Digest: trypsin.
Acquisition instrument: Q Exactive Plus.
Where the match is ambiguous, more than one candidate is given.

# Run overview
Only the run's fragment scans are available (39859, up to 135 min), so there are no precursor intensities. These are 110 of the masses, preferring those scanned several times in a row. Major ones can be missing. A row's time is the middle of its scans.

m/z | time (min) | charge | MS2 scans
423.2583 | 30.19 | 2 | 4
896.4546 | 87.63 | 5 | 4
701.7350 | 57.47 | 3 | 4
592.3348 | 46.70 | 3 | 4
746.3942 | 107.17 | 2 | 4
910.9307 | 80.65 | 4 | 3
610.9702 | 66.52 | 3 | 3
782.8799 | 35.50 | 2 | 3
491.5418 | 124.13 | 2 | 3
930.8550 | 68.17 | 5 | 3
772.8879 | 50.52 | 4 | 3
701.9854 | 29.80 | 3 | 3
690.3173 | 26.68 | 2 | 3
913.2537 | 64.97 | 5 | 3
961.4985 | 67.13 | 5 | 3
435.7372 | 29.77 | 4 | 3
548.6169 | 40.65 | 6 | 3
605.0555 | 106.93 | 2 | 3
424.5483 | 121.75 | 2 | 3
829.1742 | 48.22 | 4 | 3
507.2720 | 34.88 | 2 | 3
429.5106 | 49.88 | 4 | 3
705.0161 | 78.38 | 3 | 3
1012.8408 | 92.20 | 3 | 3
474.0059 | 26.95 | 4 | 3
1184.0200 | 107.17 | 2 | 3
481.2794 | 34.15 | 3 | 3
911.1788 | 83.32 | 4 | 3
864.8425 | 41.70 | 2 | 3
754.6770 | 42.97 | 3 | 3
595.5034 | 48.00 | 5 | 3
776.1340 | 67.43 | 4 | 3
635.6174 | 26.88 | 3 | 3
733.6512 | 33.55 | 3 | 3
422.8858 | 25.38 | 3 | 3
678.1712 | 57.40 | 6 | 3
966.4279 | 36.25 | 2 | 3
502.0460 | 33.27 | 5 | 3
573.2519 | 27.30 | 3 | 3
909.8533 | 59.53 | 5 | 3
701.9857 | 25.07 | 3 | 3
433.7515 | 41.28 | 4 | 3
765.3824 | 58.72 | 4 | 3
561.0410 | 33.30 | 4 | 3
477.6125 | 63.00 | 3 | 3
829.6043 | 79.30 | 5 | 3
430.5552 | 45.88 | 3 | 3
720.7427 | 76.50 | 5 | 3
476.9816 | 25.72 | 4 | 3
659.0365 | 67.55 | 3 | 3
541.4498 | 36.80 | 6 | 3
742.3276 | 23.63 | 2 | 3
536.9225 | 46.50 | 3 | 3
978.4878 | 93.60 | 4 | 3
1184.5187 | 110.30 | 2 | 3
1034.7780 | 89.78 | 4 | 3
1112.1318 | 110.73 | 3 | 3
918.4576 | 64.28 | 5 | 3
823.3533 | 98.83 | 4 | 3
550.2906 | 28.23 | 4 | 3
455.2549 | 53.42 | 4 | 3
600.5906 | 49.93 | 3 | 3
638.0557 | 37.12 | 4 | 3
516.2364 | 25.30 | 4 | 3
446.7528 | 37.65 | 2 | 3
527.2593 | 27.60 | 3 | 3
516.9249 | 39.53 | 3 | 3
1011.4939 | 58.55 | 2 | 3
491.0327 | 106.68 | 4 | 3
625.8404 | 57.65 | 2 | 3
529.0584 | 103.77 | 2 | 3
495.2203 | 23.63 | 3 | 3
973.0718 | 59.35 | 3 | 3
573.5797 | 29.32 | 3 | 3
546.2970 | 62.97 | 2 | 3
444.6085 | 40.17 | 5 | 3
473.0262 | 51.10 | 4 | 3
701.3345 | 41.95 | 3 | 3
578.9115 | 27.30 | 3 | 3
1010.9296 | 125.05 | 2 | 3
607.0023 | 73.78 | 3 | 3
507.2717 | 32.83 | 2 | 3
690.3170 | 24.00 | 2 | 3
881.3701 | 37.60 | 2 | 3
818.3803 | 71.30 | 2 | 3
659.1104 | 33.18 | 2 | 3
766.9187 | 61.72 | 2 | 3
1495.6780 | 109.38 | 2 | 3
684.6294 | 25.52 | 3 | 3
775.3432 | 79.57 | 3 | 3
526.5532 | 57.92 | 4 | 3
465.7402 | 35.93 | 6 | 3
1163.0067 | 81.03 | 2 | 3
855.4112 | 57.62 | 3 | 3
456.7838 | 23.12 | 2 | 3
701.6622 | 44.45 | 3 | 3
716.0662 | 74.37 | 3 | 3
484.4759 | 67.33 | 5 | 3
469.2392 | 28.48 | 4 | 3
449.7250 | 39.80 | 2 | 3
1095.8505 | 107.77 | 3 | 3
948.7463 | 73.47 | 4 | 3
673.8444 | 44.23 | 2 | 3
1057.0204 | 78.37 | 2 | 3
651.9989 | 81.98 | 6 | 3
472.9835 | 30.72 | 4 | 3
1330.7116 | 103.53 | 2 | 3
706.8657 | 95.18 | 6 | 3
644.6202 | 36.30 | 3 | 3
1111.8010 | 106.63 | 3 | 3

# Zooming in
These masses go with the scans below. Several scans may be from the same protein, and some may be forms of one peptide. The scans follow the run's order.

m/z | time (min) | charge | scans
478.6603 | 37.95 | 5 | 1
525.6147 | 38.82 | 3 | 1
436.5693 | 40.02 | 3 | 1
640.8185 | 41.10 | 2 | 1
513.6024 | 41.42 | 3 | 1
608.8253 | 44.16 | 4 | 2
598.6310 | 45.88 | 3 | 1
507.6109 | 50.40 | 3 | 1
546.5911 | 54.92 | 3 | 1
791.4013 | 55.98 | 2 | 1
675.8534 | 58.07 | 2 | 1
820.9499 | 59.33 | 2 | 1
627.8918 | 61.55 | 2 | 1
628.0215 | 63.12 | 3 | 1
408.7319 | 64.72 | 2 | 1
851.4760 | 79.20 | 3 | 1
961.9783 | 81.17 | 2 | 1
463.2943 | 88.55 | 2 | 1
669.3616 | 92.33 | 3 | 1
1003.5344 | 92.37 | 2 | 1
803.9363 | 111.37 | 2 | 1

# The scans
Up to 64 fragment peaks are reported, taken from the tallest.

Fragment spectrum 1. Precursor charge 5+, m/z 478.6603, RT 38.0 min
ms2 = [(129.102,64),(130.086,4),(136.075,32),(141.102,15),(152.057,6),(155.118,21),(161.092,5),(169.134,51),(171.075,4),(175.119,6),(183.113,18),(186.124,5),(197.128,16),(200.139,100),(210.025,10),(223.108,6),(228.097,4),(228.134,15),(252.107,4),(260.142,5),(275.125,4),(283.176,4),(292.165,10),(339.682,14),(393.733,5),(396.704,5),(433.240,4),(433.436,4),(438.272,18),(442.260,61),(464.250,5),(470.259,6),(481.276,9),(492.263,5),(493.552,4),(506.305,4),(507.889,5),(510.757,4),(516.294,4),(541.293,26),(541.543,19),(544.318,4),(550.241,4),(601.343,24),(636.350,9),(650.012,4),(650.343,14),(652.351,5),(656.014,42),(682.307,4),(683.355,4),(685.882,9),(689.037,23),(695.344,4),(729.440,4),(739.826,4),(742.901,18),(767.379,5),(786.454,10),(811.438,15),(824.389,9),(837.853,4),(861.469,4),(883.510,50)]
Rank 1: NIPVGSTVHNVEMKPGKGGQLAR
P(correct): 0.99
Peak labels:
int(PV-CO): 169.13
y1: 175.12
int(GK): 186.12
int(PV): 197.13
a2: 200.14
b2: 228.13
int(HN): 252.11
int(MK): 260.14
int(KPG): 283.18
y8²⁺: 393.73
y9²⁺: 442.26
b5-NH3: 464.25
b5: 481.28
y10²⁺: 506.31
y15³⁺: 541.29
y5: 544.32
y6: 601.34
y12²⁺: 636.35
y19³⁺: 656.01
y13²⁺: 685.88
y20³⁺: 689.04
y7: 729.44
y14²⁺: 742.90
y8: 786.45
y15²⁺: 811.44
y9: 883.51

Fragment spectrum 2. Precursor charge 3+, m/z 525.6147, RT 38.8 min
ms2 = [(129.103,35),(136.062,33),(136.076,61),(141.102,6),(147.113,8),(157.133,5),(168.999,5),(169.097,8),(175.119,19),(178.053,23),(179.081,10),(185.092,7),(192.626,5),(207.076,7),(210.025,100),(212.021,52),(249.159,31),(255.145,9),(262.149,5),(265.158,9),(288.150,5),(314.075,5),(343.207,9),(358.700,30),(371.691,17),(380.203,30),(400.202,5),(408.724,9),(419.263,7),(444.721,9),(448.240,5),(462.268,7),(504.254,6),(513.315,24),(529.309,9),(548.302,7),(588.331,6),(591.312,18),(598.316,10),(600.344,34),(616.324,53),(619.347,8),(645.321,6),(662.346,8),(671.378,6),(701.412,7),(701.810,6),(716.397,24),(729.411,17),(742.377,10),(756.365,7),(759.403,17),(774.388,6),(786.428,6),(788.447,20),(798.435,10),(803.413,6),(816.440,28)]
Rank 1: MRLNTLSPAEGSK[Carbamyl]K
P(correct): 0.90
Peak labels:
y1-H2O: 129.10
b2-NH3²⁺: 136.06
y1: 147.11
b2: 288.15
y7-NH3²⁺: 371.69
y7²⁺: 380.20
b7²⁺: 408.72
b8-H2O²⁺: 448.24
y4: 462.27
a5: 588.33
y5: 591.31
b5-H2O: 598.32
b5: 616.32
y6-NH3: 645.32
y6: 662.35
a6: 701.41
b6: 729.41
y7-NH3: 742.38
y7: 759.40
a7: 788.45
b7-H2O: 798.44
b7: 816.44

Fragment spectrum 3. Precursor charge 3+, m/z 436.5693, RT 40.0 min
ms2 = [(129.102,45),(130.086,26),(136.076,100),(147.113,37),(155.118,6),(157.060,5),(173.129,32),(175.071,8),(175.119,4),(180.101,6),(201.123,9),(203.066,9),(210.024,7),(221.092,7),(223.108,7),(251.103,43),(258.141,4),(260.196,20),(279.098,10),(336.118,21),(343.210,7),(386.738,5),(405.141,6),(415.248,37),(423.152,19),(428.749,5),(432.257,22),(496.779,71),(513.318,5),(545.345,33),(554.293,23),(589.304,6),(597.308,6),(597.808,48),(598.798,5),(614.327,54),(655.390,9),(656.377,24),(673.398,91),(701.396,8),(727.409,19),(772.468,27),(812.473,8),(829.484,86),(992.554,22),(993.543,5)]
Rank 1: LSDYGVQLREK
P(correct): 0.99
Peak labels:
y1-H2O: 129.10
y1-NH3: 130.09
imm. Y: 136.08
y1: 147.11
a2: 173.13
int(SD-CO): 175.07
b2: 201.12
int(SD): 203.07
int(YG): 221.09
int(DY-CO): 251.10
y2-H2O: 258.14
int(DY): 279.10
int(DYG): 336.12
y6²⁺: 386.74
y7²⁺: 415.25
int(SDYG): 423.15
y3: 432.26
y8²⁺: 496.78
y4: 545.35
y9²⁺: 554.29
y10²⁺: 597.81
y5-H2O: 655.39
y5-NH3: 656.38
y5: 673.40
y6: 772.47
y7: 829.48
y8: 992.55

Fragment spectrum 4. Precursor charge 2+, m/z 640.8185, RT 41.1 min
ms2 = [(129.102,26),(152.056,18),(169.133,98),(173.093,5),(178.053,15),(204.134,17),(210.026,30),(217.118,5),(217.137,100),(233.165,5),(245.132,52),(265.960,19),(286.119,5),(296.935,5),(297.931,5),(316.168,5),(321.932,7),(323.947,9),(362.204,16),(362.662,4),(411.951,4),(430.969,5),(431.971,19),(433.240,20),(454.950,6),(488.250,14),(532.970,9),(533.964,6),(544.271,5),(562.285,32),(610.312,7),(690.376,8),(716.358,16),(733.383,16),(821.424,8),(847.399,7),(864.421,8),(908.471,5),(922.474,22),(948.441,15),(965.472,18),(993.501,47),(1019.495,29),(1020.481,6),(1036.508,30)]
Rank 1: LMATMK[Carbamyl]EASAGK
P(correct): 0.90
Peak labels:
y1-H2O: 129.10
int(AT): 173.09
y2: 204.13
a2: 217.14
b2: 245.13
b3: 316.17
y4: 362.20
y5: 433.24
y6-H2O: 544.27
y6: 562.29
y7-NH3: 716.36
y7: 733.38
y8-NH3: 847.40
y8: 864.42
y9-NH3: 948.44
y9: 965.47
y10: 1036.51

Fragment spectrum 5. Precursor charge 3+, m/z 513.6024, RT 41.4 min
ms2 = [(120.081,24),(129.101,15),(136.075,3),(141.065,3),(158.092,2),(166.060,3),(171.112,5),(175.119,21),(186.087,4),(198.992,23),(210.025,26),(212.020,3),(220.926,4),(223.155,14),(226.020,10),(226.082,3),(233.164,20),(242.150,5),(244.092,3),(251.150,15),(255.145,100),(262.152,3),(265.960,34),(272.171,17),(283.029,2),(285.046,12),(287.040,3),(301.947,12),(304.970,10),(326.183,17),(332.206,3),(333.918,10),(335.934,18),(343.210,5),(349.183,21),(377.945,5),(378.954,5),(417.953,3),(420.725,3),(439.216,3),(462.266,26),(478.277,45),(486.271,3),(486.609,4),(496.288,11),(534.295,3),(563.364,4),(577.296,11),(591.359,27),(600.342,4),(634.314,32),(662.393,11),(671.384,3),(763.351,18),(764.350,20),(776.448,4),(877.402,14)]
Rank 1: HIVGAIANEGDISSR
P(correct): 0.99
Peak labels:
y1-NH3: 158.09
y1: 175.12
a2: 223.16
int(GAI): 242.15
b2: 251.15
y2: 262.15
b3-H2O: 332.21
y3: 349.18
y4: 462.27
b5: 478.28
a6: 563.36
y5: 577.30
b6: 591.36
y6: 634.31
b7: 662.39
y7: 763.35
b8: 776.45
y8: 877.40

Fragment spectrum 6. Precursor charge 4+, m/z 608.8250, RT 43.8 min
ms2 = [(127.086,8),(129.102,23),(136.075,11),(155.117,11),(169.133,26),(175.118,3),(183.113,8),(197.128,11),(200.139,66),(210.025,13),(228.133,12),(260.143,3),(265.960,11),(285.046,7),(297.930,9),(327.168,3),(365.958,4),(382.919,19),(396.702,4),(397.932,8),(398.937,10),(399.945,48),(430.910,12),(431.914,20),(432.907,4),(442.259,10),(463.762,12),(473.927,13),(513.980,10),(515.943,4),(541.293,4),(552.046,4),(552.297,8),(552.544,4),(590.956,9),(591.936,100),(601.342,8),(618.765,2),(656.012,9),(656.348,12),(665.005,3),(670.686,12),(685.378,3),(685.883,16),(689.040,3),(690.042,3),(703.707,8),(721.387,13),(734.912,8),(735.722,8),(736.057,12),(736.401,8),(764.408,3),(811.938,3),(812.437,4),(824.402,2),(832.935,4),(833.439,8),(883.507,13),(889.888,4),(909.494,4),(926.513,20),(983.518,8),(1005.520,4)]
Rank 1: no peptide assigned

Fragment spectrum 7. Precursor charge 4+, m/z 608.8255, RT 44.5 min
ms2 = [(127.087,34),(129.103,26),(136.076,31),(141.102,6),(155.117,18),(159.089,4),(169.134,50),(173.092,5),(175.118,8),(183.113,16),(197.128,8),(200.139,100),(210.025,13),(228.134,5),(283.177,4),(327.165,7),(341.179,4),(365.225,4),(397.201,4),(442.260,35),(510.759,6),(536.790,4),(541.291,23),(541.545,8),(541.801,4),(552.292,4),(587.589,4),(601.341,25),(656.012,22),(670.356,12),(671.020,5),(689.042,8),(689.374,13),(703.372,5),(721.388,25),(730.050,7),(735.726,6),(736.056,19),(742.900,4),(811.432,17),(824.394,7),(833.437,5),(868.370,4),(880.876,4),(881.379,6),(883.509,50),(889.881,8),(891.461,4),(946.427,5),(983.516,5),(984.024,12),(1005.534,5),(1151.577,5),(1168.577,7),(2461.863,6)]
Rank 1: no confident match

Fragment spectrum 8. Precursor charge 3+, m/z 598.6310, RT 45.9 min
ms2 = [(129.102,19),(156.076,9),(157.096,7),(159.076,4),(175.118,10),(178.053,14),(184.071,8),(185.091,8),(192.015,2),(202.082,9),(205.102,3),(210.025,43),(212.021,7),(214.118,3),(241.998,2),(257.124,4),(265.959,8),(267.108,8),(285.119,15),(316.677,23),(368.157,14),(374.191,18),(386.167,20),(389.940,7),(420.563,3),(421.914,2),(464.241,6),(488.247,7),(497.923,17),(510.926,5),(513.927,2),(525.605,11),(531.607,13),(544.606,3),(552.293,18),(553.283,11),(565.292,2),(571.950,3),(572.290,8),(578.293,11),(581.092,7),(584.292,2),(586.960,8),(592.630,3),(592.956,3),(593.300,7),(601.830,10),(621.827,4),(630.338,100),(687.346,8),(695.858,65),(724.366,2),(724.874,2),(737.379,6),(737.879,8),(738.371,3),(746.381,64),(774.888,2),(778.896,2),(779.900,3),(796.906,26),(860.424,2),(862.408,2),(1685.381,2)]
Rank 1: [Carbamyl]-GTTTMGVKLDDATRER
P(correct): 0.85
Peak labels:
int(GV-CO): 129.10
int(GV): 157.10
y1: 175.12
b2-H2O: 184.07
b2: 202.08
b3-H2O: 285.12
y5²⁺: 316.68
y6²⁺: 374.19
b4-H2O: 386.17
y8²⁺: 488.25
y13³⁺: 497.92
y14³⁺: 531.61
y9²⁺: 552.29
y15³⁺: 565.29
parent-H2O³⁺: 592.63
parent-NH3³⁺: 592.96
y10²⁺: 601.83
y11-NH3²⁺: 621.83
y11²⁺: 630.34
y12-NH3²⁺: 687.35
y12²⁺: 695.86
y13-H2O²⁺: 737.38
y13-H2O²⁺ 13C: 737.88
y13²⁺: 746.38
y14²⁺: 796.91
y7: 862.41

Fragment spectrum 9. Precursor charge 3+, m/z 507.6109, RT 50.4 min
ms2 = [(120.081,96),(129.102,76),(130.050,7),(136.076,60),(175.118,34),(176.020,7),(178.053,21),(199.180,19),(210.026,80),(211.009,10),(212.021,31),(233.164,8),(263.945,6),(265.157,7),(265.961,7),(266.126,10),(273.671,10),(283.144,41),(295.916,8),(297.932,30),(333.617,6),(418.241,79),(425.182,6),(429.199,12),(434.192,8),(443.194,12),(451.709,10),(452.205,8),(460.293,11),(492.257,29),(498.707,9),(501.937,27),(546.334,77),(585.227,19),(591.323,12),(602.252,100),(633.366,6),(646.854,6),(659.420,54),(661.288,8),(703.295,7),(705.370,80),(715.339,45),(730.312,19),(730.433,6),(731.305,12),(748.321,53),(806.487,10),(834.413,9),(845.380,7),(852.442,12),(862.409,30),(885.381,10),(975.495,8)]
Rank 1: [Carbamyl]-REGTDLFLKSGVR
P(correct): 0.55
Peak labels:
imm. F: 120.08
y1: 175.12
y5-NH3²⁺: 265.16
y5²⁺: 273.67
y4: 418.24
y8²⁺: 460.29
parent-NH3³⁺: 501.94
y5: 546.33
b5-NH3: 585.23
b5: 602.25
y6: 659.42
b6: 715.34
y7: 806.49
a7: 834.41
b7-NH3: 845.38
b7: 862.41
b8: 975.50

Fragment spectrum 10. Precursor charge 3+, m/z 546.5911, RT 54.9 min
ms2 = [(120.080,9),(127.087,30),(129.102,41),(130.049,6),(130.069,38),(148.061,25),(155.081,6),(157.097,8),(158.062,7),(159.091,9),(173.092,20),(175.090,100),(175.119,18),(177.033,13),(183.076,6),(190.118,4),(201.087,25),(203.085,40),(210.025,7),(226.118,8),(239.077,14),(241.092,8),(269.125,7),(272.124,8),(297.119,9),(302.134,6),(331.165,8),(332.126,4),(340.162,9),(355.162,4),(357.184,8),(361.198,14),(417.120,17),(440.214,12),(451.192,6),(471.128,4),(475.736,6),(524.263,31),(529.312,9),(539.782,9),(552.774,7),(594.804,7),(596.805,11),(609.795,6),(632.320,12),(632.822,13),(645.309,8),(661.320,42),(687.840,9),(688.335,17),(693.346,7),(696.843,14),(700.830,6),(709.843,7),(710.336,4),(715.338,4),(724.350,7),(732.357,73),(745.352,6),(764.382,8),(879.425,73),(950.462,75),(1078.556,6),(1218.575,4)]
Rank 1: not identified

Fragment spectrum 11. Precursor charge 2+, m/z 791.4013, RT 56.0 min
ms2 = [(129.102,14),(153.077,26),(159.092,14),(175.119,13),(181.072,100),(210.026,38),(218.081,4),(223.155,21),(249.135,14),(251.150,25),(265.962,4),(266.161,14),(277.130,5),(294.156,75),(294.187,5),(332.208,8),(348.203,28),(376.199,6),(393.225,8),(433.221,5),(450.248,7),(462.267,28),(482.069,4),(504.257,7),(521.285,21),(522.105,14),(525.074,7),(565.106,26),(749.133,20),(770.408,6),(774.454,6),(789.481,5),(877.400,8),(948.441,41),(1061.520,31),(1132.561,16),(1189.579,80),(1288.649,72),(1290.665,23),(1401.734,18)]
Compared with scan 5, the neutral mass is about 43.00 Da heavier. Shared peaks include that scan's y1, y4 and y8. Moved by the same mass: scan 5's b2 to 294.16, b5 to 521.29.
Rank 1: [Carbamyl]-HIVGAIANEGDISSR
P(correct): 0.90
Peak labels:
a1: 153.08
y1: 175.12
b1: 181.07
a2: 266.16
b2: 294.16
b3: 393.23
b4: 450.25
y4: 462.27
b5: 521.29
y8: 877.40
y9: 948.44
y10: 1061.52
y11: 1132.56
y12: 1189.58
y13: 1288.65
y14: 1401.73

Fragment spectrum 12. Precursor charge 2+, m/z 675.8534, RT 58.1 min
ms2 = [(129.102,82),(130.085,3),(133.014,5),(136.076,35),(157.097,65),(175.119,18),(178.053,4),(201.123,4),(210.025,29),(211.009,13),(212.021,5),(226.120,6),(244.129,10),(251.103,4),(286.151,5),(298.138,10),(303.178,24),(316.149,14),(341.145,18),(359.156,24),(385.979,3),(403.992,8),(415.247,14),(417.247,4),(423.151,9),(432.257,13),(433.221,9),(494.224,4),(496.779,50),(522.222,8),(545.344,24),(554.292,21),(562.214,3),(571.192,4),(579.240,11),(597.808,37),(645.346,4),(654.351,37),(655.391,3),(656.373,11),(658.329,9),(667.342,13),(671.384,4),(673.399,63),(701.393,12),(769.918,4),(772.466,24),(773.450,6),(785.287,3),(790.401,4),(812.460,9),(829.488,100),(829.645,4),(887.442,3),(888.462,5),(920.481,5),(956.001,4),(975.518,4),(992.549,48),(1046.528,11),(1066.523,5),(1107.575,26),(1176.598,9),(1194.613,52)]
Compared with scan 3, this peptide measures about 43.01 Da heavier. Shared peaks include scan 3's y5, y6, y7, y7²⁺, y8, y8²⁺, y9²⁺ and y10²⁺. Shifted by that mass: that scan's b2 to 244.13.
Rank 1: [Carbamyl]-LSDYGVQLREK
P(correct): 0.85
Peak labels:
a1: 129.10
y1-NH3: 130.09
imm. Y: 136.08
b1: 157.10
b2-H2O: 226.12
b2: 244.13
int(RE): 286.15
b3-H2O: 341.15
b3: 359.16
y7²⁺: 415.25
int(SDYG): 423.15
y3: 432.26
a4: 494.22
y8²⁺: 496.78
b4: 522.22
y4: 545.34
y9²⁺: 554.29
b5: 579.24
y10²⁺: 597.81
y5-H2O: 655.39
y5-NH3: 656.37
parent-NH3²⁺: 667.34
y5: 673.40
y6: 772.47
y7-NH3: 812.46
y7: 829.49
y8-NH3: 975.52
y8: 992.55
y9: 1107.58
y10-H2O: 1176.60
y10: 1194.61

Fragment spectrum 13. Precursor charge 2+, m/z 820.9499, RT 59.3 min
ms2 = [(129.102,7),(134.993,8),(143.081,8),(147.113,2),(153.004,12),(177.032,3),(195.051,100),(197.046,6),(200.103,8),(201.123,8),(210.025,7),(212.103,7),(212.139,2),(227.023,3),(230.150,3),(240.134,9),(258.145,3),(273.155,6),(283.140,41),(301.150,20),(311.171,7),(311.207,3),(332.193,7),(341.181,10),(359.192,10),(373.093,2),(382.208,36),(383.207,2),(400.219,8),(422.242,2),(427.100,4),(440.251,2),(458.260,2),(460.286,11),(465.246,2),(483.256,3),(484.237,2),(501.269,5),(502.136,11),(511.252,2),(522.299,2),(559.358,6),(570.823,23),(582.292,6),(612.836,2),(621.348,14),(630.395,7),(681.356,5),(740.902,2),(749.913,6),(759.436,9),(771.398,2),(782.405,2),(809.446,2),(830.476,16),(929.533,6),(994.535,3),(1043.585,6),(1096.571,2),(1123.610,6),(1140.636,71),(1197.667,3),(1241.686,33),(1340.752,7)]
Rank 1: [Carbamyl]-VGTVTPNVAEAVKNAK
P(correct): 0.85
Peak labels:
y1-H2O: 129.10
b1: 143.08
y1: 147.11
b2: 200.10
y2-NH3: 201.12
int(PN): 212.10
int(GTV-H2O): 240.13
int(GTV): 258.15
a3: 273.16
b3-H2O: 283.14
b3: 301.15
int(PNV): 311.17
y3: 332.19
int(GTVT): 359.19
b4-H2O: 382.21
b4: 400.22
y4: 460.29
b5-H2O: 483.26
b5: 501.27
int(PNVAE): 511.25
y10²⁺: 522.30
y5: 559.36
y11²⁺: 570.82
int(PNVAEA): 582.29
y12-NH3²⁺: 612.84
y12²⁺: 621.35
y6: 630.40
y15-H2O²⁺: 740.90
y15²⁺: 749.91
y7: 759.44
y8: 830.48
y9: 929.53
y10: 1043.59
y11-NH3: 1123.61
y11: 1140.64
y12: 1241.69
y13: 1340.75

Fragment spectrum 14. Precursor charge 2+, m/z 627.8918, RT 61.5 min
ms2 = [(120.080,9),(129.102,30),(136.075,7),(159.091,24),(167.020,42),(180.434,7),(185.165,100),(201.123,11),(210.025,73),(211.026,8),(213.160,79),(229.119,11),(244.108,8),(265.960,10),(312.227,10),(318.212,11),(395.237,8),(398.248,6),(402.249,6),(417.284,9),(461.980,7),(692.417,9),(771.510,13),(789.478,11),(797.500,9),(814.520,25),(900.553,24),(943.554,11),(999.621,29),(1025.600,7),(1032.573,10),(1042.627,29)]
Rank 1: VIVEGINLVK[Carbamyl]K
P(correct): 0.90
Peak labels:
y1-H2O: 129.10
a2: 185.17
int(VE-CO): 201.12
b2: 213.16
int(VE): 229.12
b3: 312.23
y2: 318.21
y3: 417.28
y7-NH3: 797.50
y7: 814.52
y8: 943.55
y9-NH3: 1025.60
y9: 1042.63

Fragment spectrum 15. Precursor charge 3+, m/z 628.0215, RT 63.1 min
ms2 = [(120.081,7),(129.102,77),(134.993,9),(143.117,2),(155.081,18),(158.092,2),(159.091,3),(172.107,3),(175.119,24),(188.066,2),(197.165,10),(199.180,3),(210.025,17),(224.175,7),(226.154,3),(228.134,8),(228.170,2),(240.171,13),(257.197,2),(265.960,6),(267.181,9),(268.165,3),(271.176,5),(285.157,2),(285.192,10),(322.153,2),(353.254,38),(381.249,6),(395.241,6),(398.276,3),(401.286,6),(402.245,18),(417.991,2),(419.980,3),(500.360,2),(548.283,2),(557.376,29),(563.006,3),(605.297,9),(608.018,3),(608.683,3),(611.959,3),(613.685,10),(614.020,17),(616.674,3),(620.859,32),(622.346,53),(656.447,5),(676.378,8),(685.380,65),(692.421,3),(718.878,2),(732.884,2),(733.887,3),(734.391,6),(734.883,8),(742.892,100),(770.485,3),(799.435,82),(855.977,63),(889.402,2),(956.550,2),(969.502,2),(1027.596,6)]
Rank 1: [Carbamyl]-KLLDEGRAGENVGVLLR
P(correct): 0.85
Peak labels:
y1-NH3: 158.09
b1: 172.11
y1: 175.12
a2: 257.20
b2-H2O: 267.18
b2-NH3: 268.17
y2-NH3: 271.18
b2: 285.19
b3-NH3: 381.25
b3: 398.28
y3: 401.29
y4: 500.36
y5: 557.38
b11-NH3²⁺: 605.30
y12²⁺: 620.86
parent-NH3³⁺: 622.35
y6: 656.45
y13-H2O²⁺: 676.38
y13²⁺: 685.38
y14-H2O²⁺: 733.89
y14²⁺: 742.89
y7: 770.49
y15²⁺: 799.44
y16²⁺: 855.98
y9: 956.55
y10: 1027.60

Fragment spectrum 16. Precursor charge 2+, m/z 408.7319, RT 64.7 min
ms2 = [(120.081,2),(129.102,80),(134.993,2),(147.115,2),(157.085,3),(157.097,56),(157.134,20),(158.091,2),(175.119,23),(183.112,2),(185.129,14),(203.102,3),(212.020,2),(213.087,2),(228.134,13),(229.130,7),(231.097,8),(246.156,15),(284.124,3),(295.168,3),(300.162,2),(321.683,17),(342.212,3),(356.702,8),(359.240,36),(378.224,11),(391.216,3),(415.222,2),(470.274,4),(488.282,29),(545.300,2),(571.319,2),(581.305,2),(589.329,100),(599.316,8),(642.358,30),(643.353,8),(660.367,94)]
Rank 1: [Carbamyl]-LATELAR
P(correct): 0.90
Peak labels:
a1: 129.10
b1: 157.10
int(LA-CO): 157.13
y1-NH3: 158.09
y1: 175.12
int(LA): 185.13
int(TE-CO): 203.10
int(TE-H2O): 213.09
b2: 228.13
y2-NH3: 229.13
int(TE): 231.10
y2: 246.16
y5²⁺: 295.17
y6-H2O²⁺: 321.68
y3-NH3: 342.21
y3: 359.24
int(ATEL): 415.22
y4-H2O: 470.27
y4: 488.28
y5: 589.33
y6: 660.37

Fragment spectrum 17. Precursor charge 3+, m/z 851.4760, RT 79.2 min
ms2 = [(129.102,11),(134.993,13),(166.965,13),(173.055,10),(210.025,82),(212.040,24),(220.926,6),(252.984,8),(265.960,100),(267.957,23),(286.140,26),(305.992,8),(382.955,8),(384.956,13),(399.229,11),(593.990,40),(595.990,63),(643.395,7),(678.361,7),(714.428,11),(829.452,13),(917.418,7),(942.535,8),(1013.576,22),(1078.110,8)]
Rank 1: [Carbamyl]-ELIIGDRQTGKTALAIDAIINQR
P(correct): 0.35
Peak labels:
b1: 173.06
b2: 286.14
b3: 399.23
y5: 643.40
b12²⁺: 678.36
y6: 714.43
y7: 829.45
y8: 942.54
y9: 1013.58

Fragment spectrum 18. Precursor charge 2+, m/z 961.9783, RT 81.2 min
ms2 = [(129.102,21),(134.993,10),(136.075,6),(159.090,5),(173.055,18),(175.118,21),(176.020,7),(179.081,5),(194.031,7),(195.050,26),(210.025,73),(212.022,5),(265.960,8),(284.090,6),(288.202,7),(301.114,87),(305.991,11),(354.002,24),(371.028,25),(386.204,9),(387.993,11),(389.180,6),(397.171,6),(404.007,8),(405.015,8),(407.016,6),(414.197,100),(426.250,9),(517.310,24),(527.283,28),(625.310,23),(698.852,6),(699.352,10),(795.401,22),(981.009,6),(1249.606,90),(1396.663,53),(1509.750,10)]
Rank 1: [Carbamyl]-EQIIFPEIDYDKVDR
P(correct): 0.90
Peak labels:
imm. Y: 136.08
b1: 173.06
y1: 175.12
b2-NH3: 284.09
b2: 301.11
a3: 386.20
b3-NH3: 397.17
b3: 414.20
y4: 517.31
b4: 527.28
y10²⁺: 625.31
y11²⁺: 698.85
y11²⁺ 13C: 699.35
y6: 795.40
y10: 1249.61
y11: 1396.66
y12: 1509.75

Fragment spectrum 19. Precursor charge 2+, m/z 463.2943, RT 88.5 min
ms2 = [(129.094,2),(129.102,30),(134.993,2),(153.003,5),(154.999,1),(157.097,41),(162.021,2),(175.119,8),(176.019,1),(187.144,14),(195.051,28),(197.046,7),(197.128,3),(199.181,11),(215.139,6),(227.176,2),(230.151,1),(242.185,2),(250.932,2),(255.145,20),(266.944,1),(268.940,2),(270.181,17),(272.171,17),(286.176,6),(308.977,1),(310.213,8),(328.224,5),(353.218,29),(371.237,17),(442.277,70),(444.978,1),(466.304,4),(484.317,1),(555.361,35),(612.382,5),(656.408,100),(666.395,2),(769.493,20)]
Rank 1: [Carbamyl]-LITIAVPR
P(correct): 0.90
Peak labels:
a1: 129.10
b1: 157.10
y1: 175.12
int(IT-CO): 187.14
int(VP): 197.13
int(IT): 215.14
a2: 242.19
y2-NH3: 255.15
b2: 270.18
y2: 272.17
int(TIA): 286.18
int(ITI-H2O): 310.21
int(ITI): 328.22
b3-H2O: 353.22
y3: 371.24
y4: 442.28
b4-H2O: 466.30
b4: 484.32
y5: 555.36
y6: 656.41
y7: 769.49

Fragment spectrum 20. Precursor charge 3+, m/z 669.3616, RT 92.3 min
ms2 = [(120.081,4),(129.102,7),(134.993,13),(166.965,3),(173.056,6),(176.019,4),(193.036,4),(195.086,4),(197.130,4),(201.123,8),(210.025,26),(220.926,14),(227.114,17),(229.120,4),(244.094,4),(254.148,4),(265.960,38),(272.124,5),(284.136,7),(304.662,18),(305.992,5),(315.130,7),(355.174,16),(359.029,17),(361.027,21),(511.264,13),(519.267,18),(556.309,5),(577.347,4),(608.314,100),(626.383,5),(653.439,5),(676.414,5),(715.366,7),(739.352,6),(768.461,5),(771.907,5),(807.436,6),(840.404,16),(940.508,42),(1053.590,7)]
Rank 1: [Carbamyl]-EAAKLIGIDIVTMPGVAGHA
P(correct): 0.90
Peak labels:
b1: 173.06
int(GH): 195.09
int(VT): 201.12
y2: 227.11
int(ID): 229.12
b2: 244.09
int(PGV): 254.15
y3: 284.14
y7²⁺: 304.66
b3: 315.13
y4: 355.17
y6: 511.26
int(PGVAGH): 519.27
b5: 556.31
y7: 608.31
y8: 739.35
y9: 840.40

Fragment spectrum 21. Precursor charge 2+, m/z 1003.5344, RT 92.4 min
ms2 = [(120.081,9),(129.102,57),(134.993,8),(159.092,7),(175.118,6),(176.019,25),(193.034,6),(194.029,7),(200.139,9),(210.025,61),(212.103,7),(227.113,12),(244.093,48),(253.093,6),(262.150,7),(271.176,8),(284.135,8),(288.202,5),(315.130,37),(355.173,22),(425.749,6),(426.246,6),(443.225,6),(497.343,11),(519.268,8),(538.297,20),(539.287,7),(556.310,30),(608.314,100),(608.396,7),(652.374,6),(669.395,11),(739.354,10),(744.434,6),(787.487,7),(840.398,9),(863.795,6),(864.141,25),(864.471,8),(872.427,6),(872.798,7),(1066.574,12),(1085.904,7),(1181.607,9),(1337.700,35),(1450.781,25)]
The same neutral mass as scan 20, in a different charge state and at about the same time. The peaks in common include scan 20's b3, b5, y2, y3, y4, y7, y8 and y9.
Rank 1: [Carbamyl]-EAAKLIGIDIVTMPGVAGHA
P(correct): 0.90
Peak labels:
int(AK): 200.14
y2: 227.11
b2: 244.09
int(AAK): 271.18
y3: 284.14
b3: 315.13
y4: 355.17
b4: 443.23
int(PGVAGH): 519.27
b5-H2O: 538.30
b5-NH3: 539.29
b5: 556.31
y7: 608.31
b6-NH3: 652.37
b6: 669.40
y8: 739.35
y9: 840.40
y14: 1337.70
y15: 1450.78

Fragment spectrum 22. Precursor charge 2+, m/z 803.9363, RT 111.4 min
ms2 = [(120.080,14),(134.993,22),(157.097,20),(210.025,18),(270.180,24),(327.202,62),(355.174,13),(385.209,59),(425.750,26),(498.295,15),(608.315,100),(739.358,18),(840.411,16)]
Rank 1: [Carbamyl]-LIGIDIVTMPGVAGHA
P(correct): 0.40
Peak labels:
b1: 157.10
b2: 270.18
b3: 327.20
y4: 355.17
y7: 608.32
y8: 739.36
y9: 840.41

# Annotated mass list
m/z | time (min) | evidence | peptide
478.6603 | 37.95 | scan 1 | NIPVGSTVHNVEMKPGKGGQLAR
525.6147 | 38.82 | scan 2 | MRLNTLSPAEGSK[Carbamyl]K
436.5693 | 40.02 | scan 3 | LSDYGVQLREK
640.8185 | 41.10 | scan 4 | LMATMK[Carbamyl]EASAGK
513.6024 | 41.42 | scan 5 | HIVGAIANEGDISSR
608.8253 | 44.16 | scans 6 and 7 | not assigned
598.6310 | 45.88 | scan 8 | [Carbamyl]-GTTTMGVKLDDATRER
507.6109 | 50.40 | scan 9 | [Carbamyl]-REGTDLFLKSGVR (uncertain)
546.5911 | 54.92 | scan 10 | not assigned
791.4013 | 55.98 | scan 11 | [Carbamyl]-HIVGAIANEGDISSR
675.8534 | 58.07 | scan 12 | [Carbamyl]-LSDYGVQLREK
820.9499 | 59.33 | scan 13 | [Carbamyl]-VGTVTPNVAEAVKNAK
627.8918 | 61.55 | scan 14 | VIVEGINLVK[Carbamyl]K
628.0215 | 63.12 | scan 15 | [Carbamyl]-KLLDEGRAGENVGVLLR
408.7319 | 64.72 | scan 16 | [Carbamyl]-LATELAR
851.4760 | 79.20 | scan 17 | [Carbamyl]-ELIIGDRQTGKTALAIDAIINQR (only a guess)
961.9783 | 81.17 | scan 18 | [Carbamyl]-EQIIFPEIDYDKVDR
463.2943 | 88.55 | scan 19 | [Carbamyl]-LITIAVPR
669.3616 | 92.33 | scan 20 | [Carbamyl]-EAAKLIGIDIVTMPGVAGHA
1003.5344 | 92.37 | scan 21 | [Carbamyl]-EAAKLIGIDIVTMPGVAGHA
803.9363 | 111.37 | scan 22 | [Carbamyl]-LIGIDIVTMPGVAGHA (only a guess)